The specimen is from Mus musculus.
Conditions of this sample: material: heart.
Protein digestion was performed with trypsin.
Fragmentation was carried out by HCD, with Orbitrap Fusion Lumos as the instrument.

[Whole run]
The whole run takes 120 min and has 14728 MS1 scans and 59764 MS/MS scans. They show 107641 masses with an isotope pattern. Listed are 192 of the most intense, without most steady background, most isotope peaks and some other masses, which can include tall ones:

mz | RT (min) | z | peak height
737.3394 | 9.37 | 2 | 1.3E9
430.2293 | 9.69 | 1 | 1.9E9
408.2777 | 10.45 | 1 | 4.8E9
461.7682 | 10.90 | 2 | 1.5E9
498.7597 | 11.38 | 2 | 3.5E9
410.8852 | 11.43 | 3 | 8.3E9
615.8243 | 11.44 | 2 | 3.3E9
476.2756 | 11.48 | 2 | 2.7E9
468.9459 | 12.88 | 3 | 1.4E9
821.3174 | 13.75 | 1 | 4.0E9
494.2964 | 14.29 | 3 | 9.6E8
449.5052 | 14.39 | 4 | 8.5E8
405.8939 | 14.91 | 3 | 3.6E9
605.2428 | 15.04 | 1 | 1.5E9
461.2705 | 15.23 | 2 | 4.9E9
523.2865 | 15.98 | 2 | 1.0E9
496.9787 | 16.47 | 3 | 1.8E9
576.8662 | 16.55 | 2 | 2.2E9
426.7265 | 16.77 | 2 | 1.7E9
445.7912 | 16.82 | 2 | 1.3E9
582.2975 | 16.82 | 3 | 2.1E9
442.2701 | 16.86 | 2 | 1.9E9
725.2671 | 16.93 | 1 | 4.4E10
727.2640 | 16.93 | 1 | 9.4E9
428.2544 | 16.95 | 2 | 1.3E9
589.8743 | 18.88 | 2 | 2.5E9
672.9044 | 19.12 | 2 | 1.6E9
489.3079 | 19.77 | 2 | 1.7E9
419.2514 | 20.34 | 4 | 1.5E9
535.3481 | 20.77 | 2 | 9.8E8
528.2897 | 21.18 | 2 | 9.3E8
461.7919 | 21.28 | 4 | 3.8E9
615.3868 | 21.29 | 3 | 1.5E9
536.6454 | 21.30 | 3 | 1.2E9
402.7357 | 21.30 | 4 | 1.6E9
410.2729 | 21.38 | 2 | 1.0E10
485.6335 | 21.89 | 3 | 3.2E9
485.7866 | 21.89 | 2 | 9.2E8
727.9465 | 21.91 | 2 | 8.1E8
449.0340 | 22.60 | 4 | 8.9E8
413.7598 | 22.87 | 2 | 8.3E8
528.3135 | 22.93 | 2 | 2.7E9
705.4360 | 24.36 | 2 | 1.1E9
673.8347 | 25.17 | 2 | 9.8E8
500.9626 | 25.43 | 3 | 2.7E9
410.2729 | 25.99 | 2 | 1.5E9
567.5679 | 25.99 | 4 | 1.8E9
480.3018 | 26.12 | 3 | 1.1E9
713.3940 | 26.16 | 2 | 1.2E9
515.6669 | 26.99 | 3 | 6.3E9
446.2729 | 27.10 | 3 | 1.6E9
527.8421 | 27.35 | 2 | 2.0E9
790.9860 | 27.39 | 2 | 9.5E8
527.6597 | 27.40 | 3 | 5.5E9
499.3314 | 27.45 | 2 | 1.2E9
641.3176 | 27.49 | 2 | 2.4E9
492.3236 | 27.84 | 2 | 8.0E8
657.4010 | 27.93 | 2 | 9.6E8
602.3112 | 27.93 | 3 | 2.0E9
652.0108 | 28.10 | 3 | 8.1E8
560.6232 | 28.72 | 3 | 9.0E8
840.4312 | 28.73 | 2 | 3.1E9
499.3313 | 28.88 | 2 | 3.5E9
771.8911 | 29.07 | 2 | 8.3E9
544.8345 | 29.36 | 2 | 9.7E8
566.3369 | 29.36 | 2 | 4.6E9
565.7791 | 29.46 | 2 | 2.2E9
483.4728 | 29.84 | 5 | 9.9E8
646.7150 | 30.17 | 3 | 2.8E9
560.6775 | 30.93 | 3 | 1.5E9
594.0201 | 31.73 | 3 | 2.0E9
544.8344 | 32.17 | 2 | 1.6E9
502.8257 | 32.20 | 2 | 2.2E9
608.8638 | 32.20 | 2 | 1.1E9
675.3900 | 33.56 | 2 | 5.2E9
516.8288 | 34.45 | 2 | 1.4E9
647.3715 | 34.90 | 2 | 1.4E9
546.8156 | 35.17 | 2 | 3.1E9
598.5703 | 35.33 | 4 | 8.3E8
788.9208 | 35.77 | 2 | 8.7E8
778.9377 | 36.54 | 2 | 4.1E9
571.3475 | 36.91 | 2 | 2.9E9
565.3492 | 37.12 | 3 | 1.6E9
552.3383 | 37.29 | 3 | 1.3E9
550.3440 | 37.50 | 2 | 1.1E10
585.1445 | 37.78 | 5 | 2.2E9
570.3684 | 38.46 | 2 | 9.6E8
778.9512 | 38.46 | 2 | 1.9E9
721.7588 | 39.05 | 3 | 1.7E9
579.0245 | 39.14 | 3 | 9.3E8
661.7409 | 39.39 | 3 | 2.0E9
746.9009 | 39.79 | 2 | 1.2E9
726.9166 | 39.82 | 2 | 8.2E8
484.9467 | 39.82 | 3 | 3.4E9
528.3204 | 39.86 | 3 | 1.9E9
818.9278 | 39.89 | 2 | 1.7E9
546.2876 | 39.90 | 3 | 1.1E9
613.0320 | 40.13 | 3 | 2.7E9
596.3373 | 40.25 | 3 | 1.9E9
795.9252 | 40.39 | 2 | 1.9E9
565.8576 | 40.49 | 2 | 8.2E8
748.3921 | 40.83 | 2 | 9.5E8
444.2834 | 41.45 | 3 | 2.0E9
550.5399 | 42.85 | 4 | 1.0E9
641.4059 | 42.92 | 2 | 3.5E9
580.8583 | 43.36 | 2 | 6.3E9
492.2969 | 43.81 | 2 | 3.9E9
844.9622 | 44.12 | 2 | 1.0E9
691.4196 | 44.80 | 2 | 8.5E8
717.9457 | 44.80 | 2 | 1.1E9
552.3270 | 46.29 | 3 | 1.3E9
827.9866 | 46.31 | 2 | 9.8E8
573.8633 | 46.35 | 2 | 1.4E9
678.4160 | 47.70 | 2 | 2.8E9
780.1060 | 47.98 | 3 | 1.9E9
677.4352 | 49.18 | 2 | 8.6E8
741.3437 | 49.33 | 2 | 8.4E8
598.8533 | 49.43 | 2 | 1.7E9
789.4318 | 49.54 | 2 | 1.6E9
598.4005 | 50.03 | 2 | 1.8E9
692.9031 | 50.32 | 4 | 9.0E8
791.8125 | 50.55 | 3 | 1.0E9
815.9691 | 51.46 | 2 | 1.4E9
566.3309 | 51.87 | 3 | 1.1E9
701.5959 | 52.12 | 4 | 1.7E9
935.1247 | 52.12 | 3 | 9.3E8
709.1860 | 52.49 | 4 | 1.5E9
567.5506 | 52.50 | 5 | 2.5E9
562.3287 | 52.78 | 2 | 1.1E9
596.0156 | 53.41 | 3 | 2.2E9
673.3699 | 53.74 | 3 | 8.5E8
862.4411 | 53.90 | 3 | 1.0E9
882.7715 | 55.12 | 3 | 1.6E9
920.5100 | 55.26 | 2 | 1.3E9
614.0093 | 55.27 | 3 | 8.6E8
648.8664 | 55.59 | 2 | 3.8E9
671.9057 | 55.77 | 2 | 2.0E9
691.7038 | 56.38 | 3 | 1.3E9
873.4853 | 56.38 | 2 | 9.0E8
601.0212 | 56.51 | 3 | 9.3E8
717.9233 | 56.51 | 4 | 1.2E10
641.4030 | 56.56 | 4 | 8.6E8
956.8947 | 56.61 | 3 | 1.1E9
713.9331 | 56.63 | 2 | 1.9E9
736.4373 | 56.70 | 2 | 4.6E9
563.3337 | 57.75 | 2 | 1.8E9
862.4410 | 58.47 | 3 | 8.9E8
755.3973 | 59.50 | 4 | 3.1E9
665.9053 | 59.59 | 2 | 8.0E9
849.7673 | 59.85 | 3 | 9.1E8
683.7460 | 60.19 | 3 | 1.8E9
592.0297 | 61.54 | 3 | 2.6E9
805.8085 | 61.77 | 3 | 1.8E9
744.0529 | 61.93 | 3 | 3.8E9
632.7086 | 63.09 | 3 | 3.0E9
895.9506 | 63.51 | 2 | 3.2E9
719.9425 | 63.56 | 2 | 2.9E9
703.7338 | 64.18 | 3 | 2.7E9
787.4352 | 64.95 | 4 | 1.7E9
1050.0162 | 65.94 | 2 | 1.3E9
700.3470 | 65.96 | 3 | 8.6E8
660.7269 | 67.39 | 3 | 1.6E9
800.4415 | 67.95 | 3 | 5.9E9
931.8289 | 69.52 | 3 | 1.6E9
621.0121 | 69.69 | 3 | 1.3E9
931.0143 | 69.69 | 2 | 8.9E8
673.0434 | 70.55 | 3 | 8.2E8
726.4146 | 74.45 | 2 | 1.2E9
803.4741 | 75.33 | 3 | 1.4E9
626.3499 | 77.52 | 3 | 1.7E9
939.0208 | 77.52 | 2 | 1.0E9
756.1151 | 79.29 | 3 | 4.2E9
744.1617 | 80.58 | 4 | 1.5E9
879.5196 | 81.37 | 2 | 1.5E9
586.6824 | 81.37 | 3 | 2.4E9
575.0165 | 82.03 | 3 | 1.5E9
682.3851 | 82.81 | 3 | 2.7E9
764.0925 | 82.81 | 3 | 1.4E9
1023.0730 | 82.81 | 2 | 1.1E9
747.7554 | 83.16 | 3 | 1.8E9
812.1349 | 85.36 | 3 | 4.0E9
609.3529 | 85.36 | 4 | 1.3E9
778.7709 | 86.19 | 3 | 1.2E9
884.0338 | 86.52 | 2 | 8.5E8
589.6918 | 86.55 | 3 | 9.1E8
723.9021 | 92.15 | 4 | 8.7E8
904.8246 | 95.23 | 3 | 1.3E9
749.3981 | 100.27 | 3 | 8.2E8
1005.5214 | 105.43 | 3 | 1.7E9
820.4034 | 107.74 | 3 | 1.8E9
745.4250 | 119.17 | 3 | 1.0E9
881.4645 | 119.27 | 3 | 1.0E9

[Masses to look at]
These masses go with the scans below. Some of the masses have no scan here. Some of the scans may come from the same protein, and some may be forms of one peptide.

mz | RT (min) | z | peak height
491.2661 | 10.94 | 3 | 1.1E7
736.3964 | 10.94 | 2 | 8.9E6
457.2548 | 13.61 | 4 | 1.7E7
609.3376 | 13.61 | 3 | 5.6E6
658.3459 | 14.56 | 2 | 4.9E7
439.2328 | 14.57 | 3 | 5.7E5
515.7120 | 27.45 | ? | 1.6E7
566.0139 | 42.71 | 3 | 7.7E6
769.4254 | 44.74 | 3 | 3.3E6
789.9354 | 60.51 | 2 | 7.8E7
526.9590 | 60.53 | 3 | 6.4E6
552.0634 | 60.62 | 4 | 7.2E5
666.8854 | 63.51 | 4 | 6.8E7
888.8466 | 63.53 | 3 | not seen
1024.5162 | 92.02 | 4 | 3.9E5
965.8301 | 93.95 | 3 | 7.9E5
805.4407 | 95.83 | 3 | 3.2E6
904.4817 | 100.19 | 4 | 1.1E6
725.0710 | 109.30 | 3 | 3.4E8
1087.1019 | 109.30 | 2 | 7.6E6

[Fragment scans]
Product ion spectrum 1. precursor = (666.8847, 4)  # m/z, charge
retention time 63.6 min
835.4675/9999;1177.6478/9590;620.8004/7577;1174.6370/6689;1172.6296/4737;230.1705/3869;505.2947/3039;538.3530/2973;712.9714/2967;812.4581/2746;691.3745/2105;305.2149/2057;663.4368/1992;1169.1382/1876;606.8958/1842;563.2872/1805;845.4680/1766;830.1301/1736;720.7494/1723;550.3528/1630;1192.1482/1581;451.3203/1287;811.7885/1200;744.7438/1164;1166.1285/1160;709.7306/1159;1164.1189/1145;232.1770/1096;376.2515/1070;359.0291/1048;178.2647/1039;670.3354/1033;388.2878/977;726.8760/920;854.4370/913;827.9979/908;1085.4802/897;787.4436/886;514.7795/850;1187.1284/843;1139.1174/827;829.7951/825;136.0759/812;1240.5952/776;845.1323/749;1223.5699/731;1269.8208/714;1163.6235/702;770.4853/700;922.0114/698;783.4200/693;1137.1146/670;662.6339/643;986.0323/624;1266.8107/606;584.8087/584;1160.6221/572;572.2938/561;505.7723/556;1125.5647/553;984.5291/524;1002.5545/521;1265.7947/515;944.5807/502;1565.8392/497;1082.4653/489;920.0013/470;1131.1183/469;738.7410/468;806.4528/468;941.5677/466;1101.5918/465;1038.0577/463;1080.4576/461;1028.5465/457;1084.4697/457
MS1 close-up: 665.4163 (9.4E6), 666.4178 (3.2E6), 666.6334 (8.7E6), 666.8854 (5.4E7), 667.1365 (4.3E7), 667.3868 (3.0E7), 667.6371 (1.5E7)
Peptide call: [TMTpro]-AEWYRDDVLLK[TMTpro]ESK[TMTpro] (0.99)
Protein: Myomesin 2 (Myom2, Q14BI5)
Fragment assignments:
ion	m/z
b7++	620.8004
b2	505.2947
y2	538.3530
y7++	712.9714
b3	691.3745
whole tag	305.2149
y6++	663.4368
y5++	606.8958
b6++	563.2872
y12+++	720.7494
y4++	550.3528
y1	451.3203
b12+++	709.7306
b1	376.2515
b8++	670.3354
b9++	726.8760
b4	854.4370
y9++	827.9979
imm. Y	136.0759
b7	1240.5952
b7-NH3	1223.5699
y8++	770.4853
b10++	783.4200
p-NH3++++	662.6339
b5++	505.7723
b6	1125.5647
b10	1565.8392
b13+++	738.7410

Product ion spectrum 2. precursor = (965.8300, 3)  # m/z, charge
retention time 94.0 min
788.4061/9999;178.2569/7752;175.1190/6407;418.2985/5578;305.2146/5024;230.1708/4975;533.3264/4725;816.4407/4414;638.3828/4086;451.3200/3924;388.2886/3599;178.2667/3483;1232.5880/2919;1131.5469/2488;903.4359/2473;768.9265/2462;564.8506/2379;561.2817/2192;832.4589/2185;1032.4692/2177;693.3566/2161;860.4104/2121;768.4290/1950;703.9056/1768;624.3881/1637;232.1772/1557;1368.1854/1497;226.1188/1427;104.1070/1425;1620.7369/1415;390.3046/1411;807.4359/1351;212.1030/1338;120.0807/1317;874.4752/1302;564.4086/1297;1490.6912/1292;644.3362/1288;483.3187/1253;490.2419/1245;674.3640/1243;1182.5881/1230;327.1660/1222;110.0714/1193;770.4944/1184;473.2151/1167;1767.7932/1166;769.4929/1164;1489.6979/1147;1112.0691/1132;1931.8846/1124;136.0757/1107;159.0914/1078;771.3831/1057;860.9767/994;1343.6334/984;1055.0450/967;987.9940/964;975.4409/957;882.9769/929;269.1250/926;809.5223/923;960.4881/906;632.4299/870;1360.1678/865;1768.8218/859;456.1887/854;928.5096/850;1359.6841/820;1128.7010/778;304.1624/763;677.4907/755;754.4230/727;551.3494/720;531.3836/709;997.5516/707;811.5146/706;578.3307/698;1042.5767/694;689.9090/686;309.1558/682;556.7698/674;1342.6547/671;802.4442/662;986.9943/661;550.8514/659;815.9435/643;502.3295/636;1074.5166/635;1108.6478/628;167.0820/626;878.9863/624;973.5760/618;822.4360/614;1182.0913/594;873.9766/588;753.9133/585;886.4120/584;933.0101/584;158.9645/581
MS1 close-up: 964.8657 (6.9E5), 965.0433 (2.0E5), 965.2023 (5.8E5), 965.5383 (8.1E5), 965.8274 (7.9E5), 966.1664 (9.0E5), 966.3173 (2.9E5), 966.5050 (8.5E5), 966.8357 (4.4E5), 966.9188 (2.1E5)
Peptide call: [TMTpro]-LDK[TMTpro]YFMEQTVEDNLAWER (0.90)
Protein: Myomesin 2 (Myom2, Q14BI5)
Fragment assignments:
ion	m/z
y6	788.4061
y1	175.1190
b1	418.2985
whole tag	305.2146
b2	533.3264
b5++	638.3828
y10	1232.5880
y9	1131.5469
y7	903.4359
b7++ isotope	768.9265
b4++	564.8506
y4	561.2817
b8++	832.4589
y8	1032.4692
b7++	768.4290
b6++	703.9056
y13	1620.7369
a1	390.3046
imm. F	120.0807
b9-NH3++	874.4752
y12 isotope	1490.6912
b3++	483.3187
y3	490.2419
y5	674.3640
y16++ isotope	1182.5881
y3-NH3	473.2151
y14	1767.7932
y12	1489.6979
imm. Y	136.0757
imm. W	159.0914
y6-NH3	771.3831
y11-NH3	1343.6334
b9++	882.9769
b4	1128.7010
y2	304.1624
y11-H2O	1342.6547
y16++	1182.0913
b9-H2O++	873.9766
y7-NH3	886.4120

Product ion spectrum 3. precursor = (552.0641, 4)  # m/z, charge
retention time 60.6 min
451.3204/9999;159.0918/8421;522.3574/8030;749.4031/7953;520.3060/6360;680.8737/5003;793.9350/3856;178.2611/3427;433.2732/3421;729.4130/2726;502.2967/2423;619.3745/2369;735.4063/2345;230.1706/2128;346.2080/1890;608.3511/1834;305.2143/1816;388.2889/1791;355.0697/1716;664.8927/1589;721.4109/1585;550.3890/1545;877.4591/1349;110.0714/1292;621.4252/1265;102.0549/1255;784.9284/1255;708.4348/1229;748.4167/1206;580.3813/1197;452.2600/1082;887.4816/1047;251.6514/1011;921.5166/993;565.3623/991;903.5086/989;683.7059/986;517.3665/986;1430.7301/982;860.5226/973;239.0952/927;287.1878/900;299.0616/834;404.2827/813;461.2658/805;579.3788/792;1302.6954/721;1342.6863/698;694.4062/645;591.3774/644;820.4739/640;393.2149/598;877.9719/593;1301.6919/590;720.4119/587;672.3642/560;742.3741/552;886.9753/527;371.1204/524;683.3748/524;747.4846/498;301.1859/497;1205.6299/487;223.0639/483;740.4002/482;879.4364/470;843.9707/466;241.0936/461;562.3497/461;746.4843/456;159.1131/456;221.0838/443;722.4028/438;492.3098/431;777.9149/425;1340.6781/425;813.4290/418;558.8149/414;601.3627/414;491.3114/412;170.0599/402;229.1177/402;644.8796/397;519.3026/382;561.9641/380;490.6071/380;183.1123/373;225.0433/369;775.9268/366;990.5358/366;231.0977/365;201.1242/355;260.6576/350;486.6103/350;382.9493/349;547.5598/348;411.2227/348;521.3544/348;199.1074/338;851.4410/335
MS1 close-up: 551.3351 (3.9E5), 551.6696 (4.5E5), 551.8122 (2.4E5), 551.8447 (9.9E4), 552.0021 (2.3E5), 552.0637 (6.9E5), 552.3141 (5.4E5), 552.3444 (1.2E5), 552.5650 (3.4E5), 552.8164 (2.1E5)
Peptide call: [TMTpro]-QSVEEIVRDHWAK[TMTpro] (0.99)
Protein: Phosphoglucomutase-like protein 5 (Pgm5, Q8BZF8)
Fragment assignments:
ion	m/z
y1	451.3204
imm. W	159.0918
y2	522.3574
b10++	749.4031
b2	520.3060
b9++	680.8737
y10++	793.9350
b1	433.2732
y9++	729.4130
b2-H2O	502.2967
b3	619.3745
y3-NH3++	346.2080
y7++	608.3511
whole tag	305.2143
y8++	664.8927
b5	877.4591
imm. H	110.0714
imm. E	102.0549
y10-H2O++	784.9284
y3	708.4348
b4	748.4167
a3	591.3774
y9-H2O++	720.4119
b9-NH3++	672.3642
b10-H2O++	740.4002
a2	492.3098
y6++	558.8149
b3-H2O	601.3627
int VE	229.1177
b11+++	561.9641
b6	990.5358
int VE-CO	201.1242
y9+++	486.6103
p-H2O++++	547.5598

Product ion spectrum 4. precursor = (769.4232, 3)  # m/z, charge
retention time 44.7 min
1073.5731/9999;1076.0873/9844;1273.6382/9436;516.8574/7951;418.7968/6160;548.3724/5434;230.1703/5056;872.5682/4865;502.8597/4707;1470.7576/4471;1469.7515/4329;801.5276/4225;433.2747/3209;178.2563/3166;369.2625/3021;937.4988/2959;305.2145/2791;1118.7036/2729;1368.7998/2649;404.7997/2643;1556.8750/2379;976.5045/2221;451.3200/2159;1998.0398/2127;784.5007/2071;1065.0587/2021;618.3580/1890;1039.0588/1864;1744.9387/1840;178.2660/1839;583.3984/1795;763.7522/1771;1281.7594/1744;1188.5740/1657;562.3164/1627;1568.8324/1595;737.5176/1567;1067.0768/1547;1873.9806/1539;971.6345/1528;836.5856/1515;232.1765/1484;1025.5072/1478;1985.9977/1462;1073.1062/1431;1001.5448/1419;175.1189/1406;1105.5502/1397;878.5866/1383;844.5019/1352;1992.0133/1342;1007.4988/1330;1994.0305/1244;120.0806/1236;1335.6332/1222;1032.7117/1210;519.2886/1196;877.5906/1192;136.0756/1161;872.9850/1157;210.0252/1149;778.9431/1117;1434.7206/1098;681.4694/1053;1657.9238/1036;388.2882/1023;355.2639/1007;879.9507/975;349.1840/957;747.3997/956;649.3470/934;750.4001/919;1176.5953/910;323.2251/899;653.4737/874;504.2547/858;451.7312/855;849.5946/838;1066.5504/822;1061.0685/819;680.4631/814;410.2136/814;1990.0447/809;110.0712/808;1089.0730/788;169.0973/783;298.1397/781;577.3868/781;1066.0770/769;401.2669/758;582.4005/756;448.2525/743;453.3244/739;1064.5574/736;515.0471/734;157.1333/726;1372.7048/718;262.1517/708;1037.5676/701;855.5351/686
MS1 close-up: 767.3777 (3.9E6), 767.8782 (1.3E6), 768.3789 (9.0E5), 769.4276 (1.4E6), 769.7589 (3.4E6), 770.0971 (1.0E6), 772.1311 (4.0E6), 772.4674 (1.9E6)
Peptide call: [TMTpro]-QESTSTSYFVAPRPK[TMTpro] (0.90)
Protein: Synaptopodin-2 (Synpo2, Q91YE8)
Fragment assignments:
ion	m/z
y2	548.3724
y5	872.5682
y4	801.5276
b1	433.2747
y14++	937.4988
whole tag	305.2145
y7	1118.7036
y9	1368.7998
y11	1556.8750
y1	451.3200
y4-NH3	784.5007
y13	1744.9387
p-NH3+++	763.7522
y8	1281.7594
b8	1188.5740
b2	562.3164
y14	1873.9806
y6	971.6345
b7	1025.5072
b7-H2O	1007.4988
imm. F	120.0806
b9	1335.6332
imm. Y	136.0756
y13++	872.9850
y11++	778.9431
b10	1434.7206
y12	1657.9238
b13++	879.9507
b3	649.3470
b4	750.4001
y4++	401.2669
y5-NH3	855.5351

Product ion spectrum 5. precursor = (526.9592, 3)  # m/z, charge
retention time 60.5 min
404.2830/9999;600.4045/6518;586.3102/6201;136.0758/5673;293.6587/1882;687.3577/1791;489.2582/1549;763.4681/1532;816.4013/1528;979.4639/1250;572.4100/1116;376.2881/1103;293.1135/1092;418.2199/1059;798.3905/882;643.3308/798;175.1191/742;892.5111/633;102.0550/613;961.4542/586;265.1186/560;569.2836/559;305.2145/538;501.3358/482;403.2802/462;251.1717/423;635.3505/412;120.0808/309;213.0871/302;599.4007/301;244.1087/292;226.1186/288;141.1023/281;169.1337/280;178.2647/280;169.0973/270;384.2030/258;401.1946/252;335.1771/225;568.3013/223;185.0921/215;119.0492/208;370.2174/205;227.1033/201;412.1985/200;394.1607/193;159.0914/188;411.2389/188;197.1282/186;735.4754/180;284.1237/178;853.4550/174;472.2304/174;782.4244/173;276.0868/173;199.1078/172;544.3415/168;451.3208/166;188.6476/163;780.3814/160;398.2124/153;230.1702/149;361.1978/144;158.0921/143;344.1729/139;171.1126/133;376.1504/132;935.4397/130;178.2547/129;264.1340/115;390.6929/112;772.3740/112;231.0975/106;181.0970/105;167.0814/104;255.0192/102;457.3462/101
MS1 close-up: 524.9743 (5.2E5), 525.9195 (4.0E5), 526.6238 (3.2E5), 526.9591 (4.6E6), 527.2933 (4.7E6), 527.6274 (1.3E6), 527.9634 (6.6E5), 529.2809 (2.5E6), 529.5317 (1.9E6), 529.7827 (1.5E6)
Peptide call: [TMTpro]-VPVYETPAGWR (0.99)
Protein: Phosphoglucomutase-like protein 5 (Pgm5, Q8BZF8)
Fragment assignments:
ion	m/z
b1	404.2830
b3	600.4045
y5	586.3102
imm. Y	136.0758
y5++	293.6587
y6	687.3577
y4	489.2582
b4	763.4681
y7	816.4013
y8	979.4639
a3	572.4100
a1	376.2881
int YE	293.1135
y3	418.2199
y7-H2O	798.3905
y1	175.1191
b5	892.5111
imm. E	102.0550
y8-H2O	961.4542
int YE-CO	265.1186
y5-NH3	569.2836
whole tag	305.2145
b2	501.3358
int ET-H2O	213.0871
int GW	244.1087
int PAG	226.1186
int PA-CO	141.1023
int PV-CO	169.1337
int PA	169.0973
y3-NH3	401.1946
y6-H2O++	335.1771
int PAGW	412.1985
int YET	394.1607
imm. W	159.0914
int PV	197.1282
a4	735.4754
y4-NH3	472.2304
int TP	199.1078
y2	361.1978
y1-NH3	158.0921
y2-NH3	344.1729
int TP-CO	171.1126
int YET-H2O	376.1504
int ET	231.0975
int TP-H2O	181.0970

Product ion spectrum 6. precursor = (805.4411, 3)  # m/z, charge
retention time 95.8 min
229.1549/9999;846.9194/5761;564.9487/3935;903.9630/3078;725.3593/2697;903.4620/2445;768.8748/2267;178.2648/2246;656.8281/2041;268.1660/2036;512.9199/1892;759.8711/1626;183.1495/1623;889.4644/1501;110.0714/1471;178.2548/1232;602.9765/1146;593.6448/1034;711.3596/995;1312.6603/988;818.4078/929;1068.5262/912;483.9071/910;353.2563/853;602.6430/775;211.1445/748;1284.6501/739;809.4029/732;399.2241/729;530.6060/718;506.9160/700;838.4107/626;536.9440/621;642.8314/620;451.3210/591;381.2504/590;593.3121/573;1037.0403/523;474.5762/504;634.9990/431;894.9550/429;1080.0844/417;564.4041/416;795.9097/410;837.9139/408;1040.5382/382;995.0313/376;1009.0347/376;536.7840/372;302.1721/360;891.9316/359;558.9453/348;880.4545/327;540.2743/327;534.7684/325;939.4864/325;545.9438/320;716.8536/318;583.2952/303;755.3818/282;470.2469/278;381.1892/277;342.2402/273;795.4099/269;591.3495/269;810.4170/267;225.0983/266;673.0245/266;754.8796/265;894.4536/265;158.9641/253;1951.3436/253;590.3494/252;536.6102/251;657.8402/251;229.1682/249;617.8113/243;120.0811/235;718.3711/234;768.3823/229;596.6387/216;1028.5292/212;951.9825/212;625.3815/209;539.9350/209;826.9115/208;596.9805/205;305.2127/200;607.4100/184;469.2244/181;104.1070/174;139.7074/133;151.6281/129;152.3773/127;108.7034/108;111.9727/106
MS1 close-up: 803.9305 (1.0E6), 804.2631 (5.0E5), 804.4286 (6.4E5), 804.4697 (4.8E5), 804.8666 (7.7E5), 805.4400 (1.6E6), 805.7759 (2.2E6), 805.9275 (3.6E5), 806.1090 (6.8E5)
Peptide call: [TMTpro]-YRGEEEPFHSVGLPIGLPL (0.99)
Protein: Myomesin 2 (Myom2, Q14BI5)
Fragment assignments:
ion	m/z
y2	229.1549
b12++	846.9194
b13++ isotope	903.9630
b9++	725.3593
b13++	903.4620
b10++	768.8748
b8++	656.8281
int GLP	268.1660
b10-H2O++	759.8711
imm. H	110.0714
b8	1312.6603
b11++	818.4078
b6	1068.5262
y2-H2O	211.1445
a8	1284.6501
b11-H2O++	809.4029
b12-NH3++	838.4107
y4-H2O	381.2504
b16++	1037.0403
b13-NH3++	894.9550
b12-H2O++	837.9139
a6	1040.5382
b6++	534.7684
b5	939.4864
b7++	583.2952
b5++	470.2469
int HSVG	381.1892
y3	342.2402
int HS	225.0983
b13-H2O++	894.4536
imm. F	120.0811
b16-NH3++	1028.5292
b14++	951.9825
whole tag	305.2127

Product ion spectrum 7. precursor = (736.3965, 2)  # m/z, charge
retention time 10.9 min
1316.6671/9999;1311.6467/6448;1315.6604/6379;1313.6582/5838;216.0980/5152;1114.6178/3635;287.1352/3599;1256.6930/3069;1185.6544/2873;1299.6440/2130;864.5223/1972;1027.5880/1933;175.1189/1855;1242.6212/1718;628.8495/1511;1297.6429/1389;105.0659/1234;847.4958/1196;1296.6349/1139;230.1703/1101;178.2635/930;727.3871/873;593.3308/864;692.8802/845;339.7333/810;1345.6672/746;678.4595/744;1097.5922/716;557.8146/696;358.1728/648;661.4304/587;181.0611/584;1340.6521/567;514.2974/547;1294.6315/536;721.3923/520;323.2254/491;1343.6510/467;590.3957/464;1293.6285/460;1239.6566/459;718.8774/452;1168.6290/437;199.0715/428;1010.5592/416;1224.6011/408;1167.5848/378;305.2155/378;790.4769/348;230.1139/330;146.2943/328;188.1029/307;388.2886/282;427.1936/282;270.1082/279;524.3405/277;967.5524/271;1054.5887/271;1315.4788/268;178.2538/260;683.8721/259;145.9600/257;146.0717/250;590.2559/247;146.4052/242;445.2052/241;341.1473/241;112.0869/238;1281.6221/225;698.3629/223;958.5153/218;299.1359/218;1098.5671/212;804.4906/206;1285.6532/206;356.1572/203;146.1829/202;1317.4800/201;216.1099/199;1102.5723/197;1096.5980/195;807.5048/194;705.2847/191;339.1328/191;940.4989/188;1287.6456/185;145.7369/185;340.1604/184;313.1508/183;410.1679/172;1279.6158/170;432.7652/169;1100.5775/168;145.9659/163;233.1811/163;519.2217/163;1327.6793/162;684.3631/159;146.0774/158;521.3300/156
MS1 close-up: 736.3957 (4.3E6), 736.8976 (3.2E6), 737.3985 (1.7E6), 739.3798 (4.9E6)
Peptide call: SQAASYGEAK[TMTpro]R (0.99)
Protein: Myomesin 2 (Myom2, Q14BI5)
Fragment assignments:
ion	m/z
b2	216.0980
y7	1114.6178
b3	287.1352
y9	1256.6930
y8	1185.6544
y5	864.5223
y6	1027.5880
y1	175.1189
y9++	628.8495
y5-NH3	847.4958
p-H2O++	727.3871
y8++	593.3308
y10++	692.8802
y3	678.4595
y7-NH3	1097.5922
y7++	557.8146
b4	358.1728
y3-NH3	661.4304
y6++	514.2974
y2-NH3	590.3957
y9-NH3	1239.6566
y8-NH3	1168.6290
b2-NH3	199.0715
y6-NH3	1010.5592
whole tag	305.2155
y4-NH3	790.4769
int AAS	230.1139
a2	188.1029
b5-H2O	427.1936
b3-NH3	270.1082
y10-H2O++	683.8721
b6-H2O	590.2559
b5	445.2052
b4-NH3	341.1473
imm. R-NH3	112.0869
y7-H2O	1096.5980
y4	807.5048
b4-H2O	340.1604
y5++	432.7652
y10-NH3++	684.3631

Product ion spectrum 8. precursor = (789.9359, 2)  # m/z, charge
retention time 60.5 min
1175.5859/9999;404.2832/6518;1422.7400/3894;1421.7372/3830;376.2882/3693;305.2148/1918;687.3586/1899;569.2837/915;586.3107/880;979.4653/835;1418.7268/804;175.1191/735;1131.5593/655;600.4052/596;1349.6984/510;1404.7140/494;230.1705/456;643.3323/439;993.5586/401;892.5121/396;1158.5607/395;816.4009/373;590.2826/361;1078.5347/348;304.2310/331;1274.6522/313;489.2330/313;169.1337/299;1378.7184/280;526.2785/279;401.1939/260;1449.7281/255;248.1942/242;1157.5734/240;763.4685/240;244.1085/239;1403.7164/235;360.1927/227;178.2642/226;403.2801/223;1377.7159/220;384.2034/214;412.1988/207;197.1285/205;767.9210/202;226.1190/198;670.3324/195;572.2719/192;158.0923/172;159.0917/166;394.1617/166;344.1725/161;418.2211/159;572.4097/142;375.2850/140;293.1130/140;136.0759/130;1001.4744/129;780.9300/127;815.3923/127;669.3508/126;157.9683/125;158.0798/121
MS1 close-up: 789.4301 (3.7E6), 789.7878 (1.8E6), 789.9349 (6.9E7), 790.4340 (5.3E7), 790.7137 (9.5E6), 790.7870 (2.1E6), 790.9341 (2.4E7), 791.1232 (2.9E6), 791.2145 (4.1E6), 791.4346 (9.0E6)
The same neutral mass as scan 5, at another charge and at about the same time. Recurring here: that scan's b4, b5, y1, y3, y5, y6, y7 and y8.
Peptide call: [TMTpro]-VPVYETPAGWR (0.99)
Protein: Phosphoglucomutase-like protein 5 (Pgm5, Q8BZF8)
Fragment assignments:
ion	m/z
y10	1175.5859
b1	404.2832
a1	376.2882
whole tag	305.2148
y6	687.3586
y5-NH3	569.2837
y5	586.3107
y8	979.4653
y1	175.1191
b3	600.4052
b6	993.5586
b5	892.5121
y10-NH3	1158.5607
y7	816.4009
int PVYET	590.2826
y9	1078.5347
int PVYE	489.2330
int PV-CO	169.1337
y3-NH3	401.1939
y10-H2O	1157.5734
b4	763.4685
int GW	244.1085
int PVY	360.1927
int PAGW	412.1988
int PV	197.1285
int PAG	226.1190
y6-NH3	670.3324
y1-NH3	158.0923
imm. W	159.0917
int YET	394.1617
y2-NH3	344.1725
y3	418.2211
a3	572.4097
int YE	293.1130
imm. Y	136.0759
p-H2O++	780.9300
y6-H2O	669.3508

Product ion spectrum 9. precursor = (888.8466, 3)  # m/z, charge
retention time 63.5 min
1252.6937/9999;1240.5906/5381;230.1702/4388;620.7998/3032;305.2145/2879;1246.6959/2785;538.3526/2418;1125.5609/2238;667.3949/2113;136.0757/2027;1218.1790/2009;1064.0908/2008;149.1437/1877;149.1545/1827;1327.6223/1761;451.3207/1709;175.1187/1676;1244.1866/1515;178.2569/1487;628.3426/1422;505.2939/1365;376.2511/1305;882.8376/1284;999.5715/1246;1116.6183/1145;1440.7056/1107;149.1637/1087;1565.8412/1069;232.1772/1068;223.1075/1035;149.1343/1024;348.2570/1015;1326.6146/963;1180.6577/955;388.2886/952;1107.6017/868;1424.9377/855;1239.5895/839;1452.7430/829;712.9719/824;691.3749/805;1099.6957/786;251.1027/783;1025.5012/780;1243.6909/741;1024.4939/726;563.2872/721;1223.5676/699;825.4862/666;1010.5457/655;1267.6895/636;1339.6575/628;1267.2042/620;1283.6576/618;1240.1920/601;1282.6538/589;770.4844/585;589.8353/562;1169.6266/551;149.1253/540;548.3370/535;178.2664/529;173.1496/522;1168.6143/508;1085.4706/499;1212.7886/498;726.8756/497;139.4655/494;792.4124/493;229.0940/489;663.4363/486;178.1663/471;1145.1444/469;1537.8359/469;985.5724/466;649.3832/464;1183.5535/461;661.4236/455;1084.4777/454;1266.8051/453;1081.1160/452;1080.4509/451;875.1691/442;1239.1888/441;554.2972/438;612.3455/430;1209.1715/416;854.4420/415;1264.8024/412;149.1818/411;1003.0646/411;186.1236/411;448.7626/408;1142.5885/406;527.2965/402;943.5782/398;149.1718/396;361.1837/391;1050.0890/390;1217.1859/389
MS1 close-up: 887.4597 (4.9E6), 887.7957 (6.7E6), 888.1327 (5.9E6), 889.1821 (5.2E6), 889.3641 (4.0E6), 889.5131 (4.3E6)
Same neutral mass as scan 1, in a different charge state and at about the same time. Recurring here: scan 1's b7++, b9++, b10, y1, y2, y6++, y7++ and y8++.
Peptide call: [TMTpro]-AEWYRDDVLLK[TMTpro]ESK[TMTpro] (0.99)
Protein: Myomesin 2 (Myom2, Q14BI5)
Fragment assignments:
ion	m/z
b7	1240.5906
b7++	620.7998
whole tag	305.2145
y2	538.3526
b6	1125.5609
y3	667.3949
imm. Y	136.0757
b12++	1064.0908
y1	451.3207
b2	505.2939
b1	376.2511
p-H2O+++	882.8376
b11++	999.5715
b10	1565.8412
a1	348.2570
b13++	1107.6017
y7	1424.9377
b9	1452.7430
y7++	712.9719
b3	691.3749
y4	1099.6957
b6++	563.2872
b7-NH3	1223.5676
b5	1010.5457
b8	1339.6575
y8++	770.4844
y5	1212.7886
b9++	726.8756
y6++	663.4363
y13++	1145.1444
a10	1537.8359
y3-H2O	649.3832
b4	854.4420

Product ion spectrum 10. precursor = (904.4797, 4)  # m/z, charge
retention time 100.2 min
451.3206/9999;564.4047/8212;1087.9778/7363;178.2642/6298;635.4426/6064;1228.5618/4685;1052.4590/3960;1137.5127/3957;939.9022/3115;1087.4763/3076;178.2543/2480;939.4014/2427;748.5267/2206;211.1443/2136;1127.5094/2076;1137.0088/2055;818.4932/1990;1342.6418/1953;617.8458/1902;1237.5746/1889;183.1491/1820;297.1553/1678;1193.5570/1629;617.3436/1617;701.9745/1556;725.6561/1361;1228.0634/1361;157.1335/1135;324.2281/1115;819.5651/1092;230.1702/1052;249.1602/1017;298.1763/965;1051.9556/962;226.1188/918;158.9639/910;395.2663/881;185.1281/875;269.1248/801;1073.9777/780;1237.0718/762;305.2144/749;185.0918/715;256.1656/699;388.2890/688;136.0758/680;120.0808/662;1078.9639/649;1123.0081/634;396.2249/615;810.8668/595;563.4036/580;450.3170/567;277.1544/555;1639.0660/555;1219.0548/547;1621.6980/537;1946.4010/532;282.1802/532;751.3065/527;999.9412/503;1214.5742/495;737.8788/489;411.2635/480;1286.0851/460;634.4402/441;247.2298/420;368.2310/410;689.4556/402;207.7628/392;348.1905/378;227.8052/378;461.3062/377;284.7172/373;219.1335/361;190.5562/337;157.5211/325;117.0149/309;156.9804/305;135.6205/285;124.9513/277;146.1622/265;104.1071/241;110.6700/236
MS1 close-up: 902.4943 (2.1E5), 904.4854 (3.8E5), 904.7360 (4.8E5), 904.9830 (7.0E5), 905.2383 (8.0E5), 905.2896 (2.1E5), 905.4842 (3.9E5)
Peptide call: LYAESYERDPSGHDQEPQAVLSPLIAIALK[TMTpro] (0.90)
Protein: Phosphoglucomutase-like protein 5 (Pgm5, Q8BZF8)
Fragment assignments:
ion	m/z
y1	451.3206
y2	564.4047
b19++ isotope	1087.9778
y3	635.4426
b22-NH3++	1228.5618
b20++ isotope	1137.5127
b16++ isotope	939.9022
b19++	1087.4763
b16++	939.4014
y4	748.5267
int PL	211.1443
b9	1127.5094
b20++	1137.0088
b22++ isotope	1237.5746
int PL-CO	183.1491
int PQA	297.1553
b21++	1193.5570
b22-H2O++	1228.0634
int IA-CO	157.1335
int PLI	324.2281
y5	819.5651
a2	249.1602
int LSP	298.1763
b18++	1051.9556
int PQ	226.1188
int PLIA	395.2663
int IA	185.1281
b22++	1237.0718
whole tag	305.2144
int PS	185.0918
int AIA	256.1656
imm. Y	136.0758
b19-NH3++	1078.9639
int PQAV	396.2249
b2	277.1544
int LSPL	411.2635
b3	348.1905

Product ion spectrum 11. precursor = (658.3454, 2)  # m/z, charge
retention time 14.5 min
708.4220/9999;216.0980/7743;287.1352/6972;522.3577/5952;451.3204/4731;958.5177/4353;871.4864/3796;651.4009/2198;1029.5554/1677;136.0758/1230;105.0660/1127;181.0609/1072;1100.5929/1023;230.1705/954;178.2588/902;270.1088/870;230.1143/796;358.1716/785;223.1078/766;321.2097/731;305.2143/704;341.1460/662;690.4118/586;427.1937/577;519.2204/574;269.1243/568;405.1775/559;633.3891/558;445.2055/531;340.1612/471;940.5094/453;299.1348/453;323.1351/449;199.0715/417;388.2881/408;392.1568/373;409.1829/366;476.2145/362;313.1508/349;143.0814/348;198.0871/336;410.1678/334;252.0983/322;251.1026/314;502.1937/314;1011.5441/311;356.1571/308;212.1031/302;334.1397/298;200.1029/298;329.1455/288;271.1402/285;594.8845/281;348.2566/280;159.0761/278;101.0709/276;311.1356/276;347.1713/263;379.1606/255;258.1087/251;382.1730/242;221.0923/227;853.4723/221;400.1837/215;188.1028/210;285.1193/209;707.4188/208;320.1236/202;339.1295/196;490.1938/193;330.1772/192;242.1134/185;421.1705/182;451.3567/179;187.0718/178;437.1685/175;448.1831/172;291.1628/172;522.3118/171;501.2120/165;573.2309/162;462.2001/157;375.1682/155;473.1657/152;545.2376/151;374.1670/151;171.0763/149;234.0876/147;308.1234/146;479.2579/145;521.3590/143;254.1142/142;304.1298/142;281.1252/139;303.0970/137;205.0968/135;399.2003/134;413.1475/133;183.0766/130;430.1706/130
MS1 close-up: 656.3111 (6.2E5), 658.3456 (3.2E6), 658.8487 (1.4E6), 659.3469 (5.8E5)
Relative to scan 7, the neutral mass is about 156.10 Da lighter. The peaks in common include scan 7's b2, b3, b4 and b5. Moved by the same mass: scan 7's y3 to 522.3577 (y2 here), y4 to 651.4009 (y3 here), y5 to 708.4220 (y4 here), y6 to 871.4864 (y5 here), y7 to 958.5177 (y6 here).
Peptide call: SQAASYGEAK[TMTpro] (0.99)
Protein: Myomesin 2 (Myom2, Q14BI5)
Fragment assignments:
ion	m/z
y4	708.4220
b2	216.0980
b3	287.1352
y2	522.3577
y1	451.3204
y6	958.5177
y5	871.4864
y3	651.4009
y7	1029.5554
imm. Y	136.0758
y8	1100.5929
b3-NH3	270.1088
int AAS	230.1143
b4	358.1716
int SY-CO	223.1078
whole tag	305.2143
b4-NH3	341.1460
y4-H2O	690.4118
b5-H2O	427.1937
b3-H2O	269.1243
y3-H2O	633.3891
b5	445.2055
b4-H2O	340.1612
y6-H2O	940.5094
b2-NH3	199.0715
int AA	143.0814
b2-H2O	198.0871
int SY	251.1026
y7-H2O	1011.5441
int AAS-H2O	212.1031
int QA	200.1029
int QAA	271.1402
int AS	159.0761
imm. Q	101.0709
int ASYG	379.1606
int GEA	258.1087
int YG	221.0923
y5-H2O	853.4723
a2	188.1028
a4	330.1772
int YGEA	421.1705
int GE	187.0718
int SYGE	437.1685
int SYG	308.1234

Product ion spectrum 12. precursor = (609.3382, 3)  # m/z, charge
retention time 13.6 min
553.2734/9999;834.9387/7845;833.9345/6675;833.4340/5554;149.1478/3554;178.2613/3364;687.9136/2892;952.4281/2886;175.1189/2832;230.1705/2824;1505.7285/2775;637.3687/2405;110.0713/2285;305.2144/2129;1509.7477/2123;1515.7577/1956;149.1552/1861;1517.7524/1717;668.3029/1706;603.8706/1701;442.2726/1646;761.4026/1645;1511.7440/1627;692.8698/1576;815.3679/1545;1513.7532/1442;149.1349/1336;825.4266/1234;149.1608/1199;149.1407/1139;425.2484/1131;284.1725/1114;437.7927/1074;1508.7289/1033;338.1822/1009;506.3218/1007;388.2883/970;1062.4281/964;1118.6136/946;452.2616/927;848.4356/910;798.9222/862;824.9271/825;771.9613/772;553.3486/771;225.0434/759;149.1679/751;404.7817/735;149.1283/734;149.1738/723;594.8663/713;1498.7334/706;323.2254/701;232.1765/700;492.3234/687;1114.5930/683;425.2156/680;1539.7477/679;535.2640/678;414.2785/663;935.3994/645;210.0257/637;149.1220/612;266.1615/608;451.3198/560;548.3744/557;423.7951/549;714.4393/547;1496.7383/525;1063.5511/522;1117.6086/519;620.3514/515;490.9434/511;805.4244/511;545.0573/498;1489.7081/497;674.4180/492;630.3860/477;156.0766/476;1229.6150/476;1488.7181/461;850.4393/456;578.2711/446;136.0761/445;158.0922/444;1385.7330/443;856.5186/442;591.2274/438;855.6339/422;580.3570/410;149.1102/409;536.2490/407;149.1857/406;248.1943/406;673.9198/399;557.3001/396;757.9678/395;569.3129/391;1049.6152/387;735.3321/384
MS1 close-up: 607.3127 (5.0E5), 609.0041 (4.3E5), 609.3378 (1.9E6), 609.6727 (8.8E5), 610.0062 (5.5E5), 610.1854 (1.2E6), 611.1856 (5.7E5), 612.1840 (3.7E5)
Peptide call: [TMTpro]-HK[TMTpro]HFDQSYR (0.99)
Protein: Myomesin 2 (Myom2, Q14BI5)
Fragment assignments:
ion	m/z
y4	553.2734
y7	952.4281
y1	175.1189
b5++	637.3687
imm. H	110.0713
whole tag	305.2144
y5	668.3029
b1	442.2726
y8++	692.8698
y6	815.3679
b2++	437.7927
y2	338.1822
b3++	506.3218
y3	425.2156
y4-H2O	535.2640
a1	414.2785
y7-NH3	935.3994
imm. Y	136.0761
y1-NH3	158.0922
y4-NH3	536.2490

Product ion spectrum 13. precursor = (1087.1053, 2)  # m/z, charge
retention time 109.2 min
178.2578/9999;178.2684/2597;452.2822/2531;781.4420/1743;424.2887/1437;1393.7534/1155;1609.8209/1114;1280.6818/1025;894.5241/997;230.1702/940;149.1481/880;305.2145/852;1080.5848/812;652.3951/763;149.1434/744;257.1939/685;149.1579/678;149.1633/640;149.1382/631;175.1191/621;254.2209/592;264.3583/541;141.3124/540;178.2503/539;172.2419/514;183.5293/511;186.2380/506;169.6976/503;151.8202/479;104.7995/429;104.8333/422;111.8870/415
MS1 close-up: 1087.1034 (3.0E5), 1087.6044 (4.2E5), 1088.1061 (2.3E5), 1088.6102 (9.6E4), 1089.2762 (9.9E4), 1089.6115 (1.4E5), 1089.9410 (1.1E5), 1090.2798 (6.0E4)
Peptide call: [TMTpro]-FLSELAQLEENVHLAR (0.90)
Protein: Myomesin 2 (Myom2, Q14BI5)
Fragment assignments:
ion	m/z
b1	452.2822
b4	781.4420
a1	424.2887
b5	894.5241
whole tag	305.2145
y9	1080.5848
b3	652.3951
y1	175.1191

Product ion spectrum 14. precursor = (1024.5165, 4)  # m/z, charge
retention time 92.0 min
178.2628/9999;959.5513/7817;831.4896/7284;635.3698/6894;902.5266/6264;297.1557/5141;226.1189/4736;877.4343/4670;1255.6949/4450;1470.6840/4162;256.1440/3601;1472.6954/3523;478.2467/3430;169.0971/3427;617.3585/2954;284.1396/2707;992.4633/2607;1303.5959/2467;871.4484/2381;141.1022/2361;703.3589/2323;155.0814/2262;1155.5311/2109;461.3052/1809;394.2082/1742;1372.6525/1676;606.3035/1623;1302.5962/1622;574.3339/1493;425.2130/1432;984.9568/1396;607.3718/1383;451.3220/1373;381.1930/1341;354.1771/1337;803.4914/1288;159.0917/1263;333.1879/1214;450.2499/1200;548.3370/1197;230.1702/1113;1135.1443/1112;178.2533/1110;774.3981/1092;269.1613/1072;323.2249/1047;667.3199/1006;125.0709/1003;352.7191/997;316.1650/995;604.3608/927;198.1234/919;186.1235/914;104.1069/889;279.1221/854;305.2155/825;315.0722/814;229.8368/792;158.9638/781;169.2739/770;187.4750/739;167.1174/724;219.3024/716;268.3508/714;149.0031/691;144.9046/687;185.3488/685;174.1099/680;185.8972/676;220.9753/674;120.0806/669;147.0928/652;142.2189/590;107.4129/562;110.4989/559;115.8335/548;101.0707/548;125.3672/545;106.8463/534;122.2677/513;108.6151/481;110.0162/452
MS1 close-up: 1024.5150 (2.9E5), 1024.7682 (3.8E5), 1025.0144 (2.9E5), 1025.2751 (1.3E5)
Peptide call: [TMTpro]-GVSSPVAGPAQPPPWPQPAPWSQPAFYDSSEQIASR via the M+1 peak (0.85)
Protein: Synaptopodin-2 (Synpo2, Q91YE8)
Fragment assignments:
ion	m/z
b8	959.5513
b6	831.4896
b4	635.3698
b7	902.5266
int PAQ	297.1557
int AGP	226.1189
y8	877.4343
b11	1255.6949
y13	1470.6840
int PPPW	478.2467
b4-H2O	617.3585
y9	992.4633
y11 isotope	1303.5959
int PPPWPQ	703.3589
y10	1155.5311
b2	461.3052
int PAQP	394.2082
int PPWPQ	606.3035
y11	1302.5962
y5	574.3339
y17++	984.9568
a4	607.3718
int PPW	381.1930
int GPAQ	354.1771
a6	803.4914
imm. W	159.0917
y3	333.1879
b3	548.3370
int PAPWSQ	667.3199
y3-NH3	316.1650
whole tag	305.2155
imm. F	120.0806
imm. Q	101.0707

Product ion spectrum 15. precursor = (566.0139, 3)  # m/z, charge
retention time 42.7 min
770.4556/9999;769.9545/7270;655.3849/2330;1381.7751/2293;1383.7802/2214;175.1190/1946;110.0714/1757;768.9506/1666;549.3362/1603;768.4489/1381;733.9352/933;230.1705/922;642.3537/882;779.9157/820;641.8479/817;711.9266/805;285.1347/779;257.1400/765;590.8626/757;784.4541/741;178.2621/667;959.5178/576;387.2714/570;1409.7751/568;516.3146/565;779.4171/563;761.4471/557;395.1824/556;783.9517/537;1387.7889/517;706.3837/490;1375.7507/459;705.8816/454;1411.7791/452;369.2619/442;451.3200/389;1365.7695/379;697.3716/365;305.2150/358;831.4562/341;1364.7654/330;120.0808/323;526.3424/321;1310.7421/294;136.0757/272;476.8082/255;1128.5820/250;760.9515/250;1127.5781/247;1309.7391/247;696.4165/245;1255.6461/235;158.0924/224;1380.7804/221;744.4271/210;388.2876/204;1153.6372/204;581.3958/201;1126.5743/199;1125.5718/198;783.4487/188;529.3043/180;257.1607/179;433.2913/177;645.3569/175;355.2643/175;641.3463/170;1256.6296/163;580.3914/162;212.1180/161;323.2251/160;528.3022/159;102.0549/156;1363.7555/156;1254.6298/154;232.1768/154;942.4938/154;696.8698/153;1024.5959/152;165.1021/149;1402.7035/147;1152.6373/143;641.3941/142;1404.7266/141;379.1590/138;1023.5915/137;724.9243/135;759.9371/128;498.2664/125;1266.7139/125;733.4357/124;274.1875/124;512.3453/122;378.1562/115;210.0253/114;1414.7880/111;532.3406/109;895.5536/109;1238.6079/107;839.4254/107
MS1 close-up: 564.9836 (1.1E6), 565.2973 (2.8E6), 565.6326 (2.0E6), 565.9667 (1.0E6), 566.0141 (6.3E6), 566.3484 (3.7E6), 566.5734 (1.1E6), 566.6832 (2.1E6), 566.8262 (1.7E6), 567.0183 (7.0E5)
Peptide call: [TMTpro]-K[TMTpro]QSVEEIVR (0.99)
Protein: Phosphoglucomutase-like protein 5 (Pgm5, Q8BZF8)
Fragment assignments:
ion	m/z
b6++	655.3849
y1	175.1190
b7++	711.9266
b5++	590.8626
y8	959.5178
y3	387.2714
y4	516.3146
b1++	369.2619
whole tag	305.2150
y7	831.4562
b4++	526.3424
b3++	476.8082
y1-NH3	158.0924
y6	744.4271
y2-NH3	257.1607
b2++	433.2913
y5	645.3569
imm. E	102.0549
y8-NH3	942.4938
y2	274.1875

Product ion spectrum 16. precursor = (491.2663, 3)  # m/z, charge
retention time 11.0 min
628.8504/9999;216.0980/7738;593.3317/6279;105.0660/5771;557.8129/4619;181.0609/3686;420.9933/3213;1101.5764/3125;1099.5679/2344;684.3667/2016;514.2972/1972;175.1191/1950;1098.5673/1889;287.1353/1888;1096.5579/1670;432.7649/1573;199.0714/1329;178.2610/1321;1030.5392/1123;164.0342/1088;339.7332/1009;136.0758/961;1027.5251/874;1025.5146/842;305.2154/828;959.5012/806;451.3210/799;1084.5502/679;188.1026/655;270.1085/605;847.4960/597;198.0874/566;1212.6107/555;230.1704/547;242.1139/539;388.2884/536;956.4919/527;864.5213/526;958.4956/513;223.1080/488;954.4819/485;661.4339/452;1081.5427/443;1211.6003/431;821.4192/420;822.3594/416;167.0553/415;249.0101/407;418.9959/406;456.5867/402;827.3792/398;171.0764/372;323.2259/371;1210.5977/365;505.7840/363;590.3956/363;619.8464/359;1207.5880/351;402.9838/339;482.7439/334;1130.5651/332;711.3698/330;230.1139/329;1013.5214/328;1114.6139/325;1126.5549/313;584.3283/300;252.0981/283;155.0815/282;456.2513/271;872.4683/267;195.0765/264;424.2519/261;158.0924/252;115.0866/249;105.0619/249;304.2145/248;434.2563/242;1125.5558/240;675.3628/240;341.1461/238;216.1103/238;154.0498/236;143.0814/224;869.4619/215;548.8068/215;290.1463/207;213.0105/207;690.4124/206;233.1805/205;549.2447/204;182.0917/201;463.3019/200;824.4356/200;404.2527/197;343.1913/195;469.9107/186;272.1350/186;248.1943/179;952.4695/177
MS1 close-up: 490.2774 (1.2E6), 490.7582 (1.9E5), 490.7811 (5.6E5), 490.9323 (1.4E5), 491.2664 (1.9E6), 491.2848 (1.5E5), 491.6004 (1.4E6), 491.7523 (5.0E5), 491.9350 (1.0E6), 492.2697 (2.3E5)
The same neutral mass as scan 7, in a different charge state and at about the same time. Recurring here: that scan's y1, y5, y5++, y6++, y7, y7++, y8++ and y9++.
Peptide call: SQAASYGEAK[TMTpro]R (0.99)
Protein: Myomesin 2 (Myom2, Q14BI5)
Fragment assignments:
ion	m/z
y9++	628.8504
b2	216.0980
y8++	593.3317
y7++	557.8129
y10-NH3++	684.3667
y6++	514.2972
y1	175.1191
b3	287.1353
y5++	432.7649
b2-NH3	199.0714
y3++	339.7332
imm. Y	136.0758
whole tag	305.2154
a2	188.1026
b3-NH3	270.1085
y5-NH3	847.4960
b2-H2O	198.0874
y5	864.5213
y3-NH3	661.4339
y6-NH3++	505.7840
y2-NH3	590.3956
y9-H2O++	619.8464
int AAS	230.1139
y7	1114.6139
y8-H2O++	584.3283
y5-NH3++	424.2519
y1-NH3	158.0924
int AA-CO	115.0866
y2++	304.2145
b4-NH3	341.1461
int AA	143.0814
y7-H2O++	548.8068
int GEAK[TMTpro]	690.4124
y4++	404.2527

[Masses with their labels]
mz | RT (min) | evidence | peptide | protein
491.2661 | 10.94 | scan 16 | SQAASYGEAK[TMTpro]R | Myom2
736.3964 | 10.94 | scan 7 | SQAASYGEAK[TMTpro]R | Myom2
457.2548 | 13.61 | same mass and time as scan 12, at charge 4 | [TMTpro]-HK[TMTpro]HFDQSYR | Myom2
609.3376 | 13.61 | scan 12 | [TMTpro]-HK[TMTpro]HFDQSYR | Myom2
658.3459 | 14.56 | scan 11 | SQAASYGEAK[TMTpro] | Myom2
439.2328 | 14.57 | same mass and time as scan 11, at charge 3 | SQAASYGEAK[TMTpro] | Myom2
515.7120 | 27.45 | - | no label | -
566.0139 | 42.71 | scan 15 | [TMTpro]-K[TMTpro]QSVEEIVR | Pgm5
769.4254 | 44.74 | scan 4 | [TMTpro]-QESTSTSYFVAPRPK[TMTpro] | Synpo2
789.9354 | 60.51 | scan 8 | [TMTpro]-VPVYETPAGWR | Pgm5
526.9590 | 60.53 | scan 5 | [TMTpro]-VPVYETPAGWR | Pgm5
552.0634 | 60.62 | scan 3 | [TMTpro]-QSVEEIVRDHWAK[TMTpro] | Pgm5
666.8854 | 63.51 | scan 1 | [TMTpro]-AEWYRDDVLLK[TMTpro]ESK[TMTpro] | Myom2
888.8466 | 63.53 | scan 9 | [TMTpro]-AEWYRDDVLLK[TMTpro]ESK[TMTpro] | Myom2
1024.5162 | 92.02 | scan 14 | [TMTpro]-GVSSPVAGPAQPPPWPQPAPWSQPAFYDSSEQIASR via the M+1 peak | Synpo2
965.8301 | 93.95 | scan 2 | [TMTpro]-LDK[TMTpro]YFMEQTVEDNLAWER | Myom2
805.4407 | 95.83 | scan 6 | [TMTpro]-YRGEEEPFHSVGLPIGLPL | Myom2
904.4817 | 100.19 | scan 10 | LYAESYERDPSGHDQEPQAVLSPLIAIALK[TMTpro] | Pgm5
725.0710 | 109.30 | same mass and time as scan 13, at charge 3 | [TMTpro]-FLSELAQLEENVHLAR | Myom2
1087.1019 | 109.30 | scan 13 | [TMTpro]-FLSELAQLEENVHLAR | Myom2

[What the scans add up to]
- Scans 1, 2, 6, 7, 9, 11, 12, 13 and 16: 7 peptides of Myomesin 2 (Myom2, Q14BI5). These scans cover residues 13-21, 91-101, 104-119, 126-143, 249-267 and 314-327 of its 1463 residues.
- Scans 3, 5, 8, 10 and 15: 4 peptides of Phosphoglucomutase-like protein 5 (Pgm5, Q8BZF8). These scans cover residues 355-365, 411-424 and 521-550 of its 567 residues.
- Scans 4 and 14: 2 peptides of Synaptopodin-2 (Synpo2, Q91YE8). These scans cover residues 627-662 and 1053-1067 of its 1087 residues.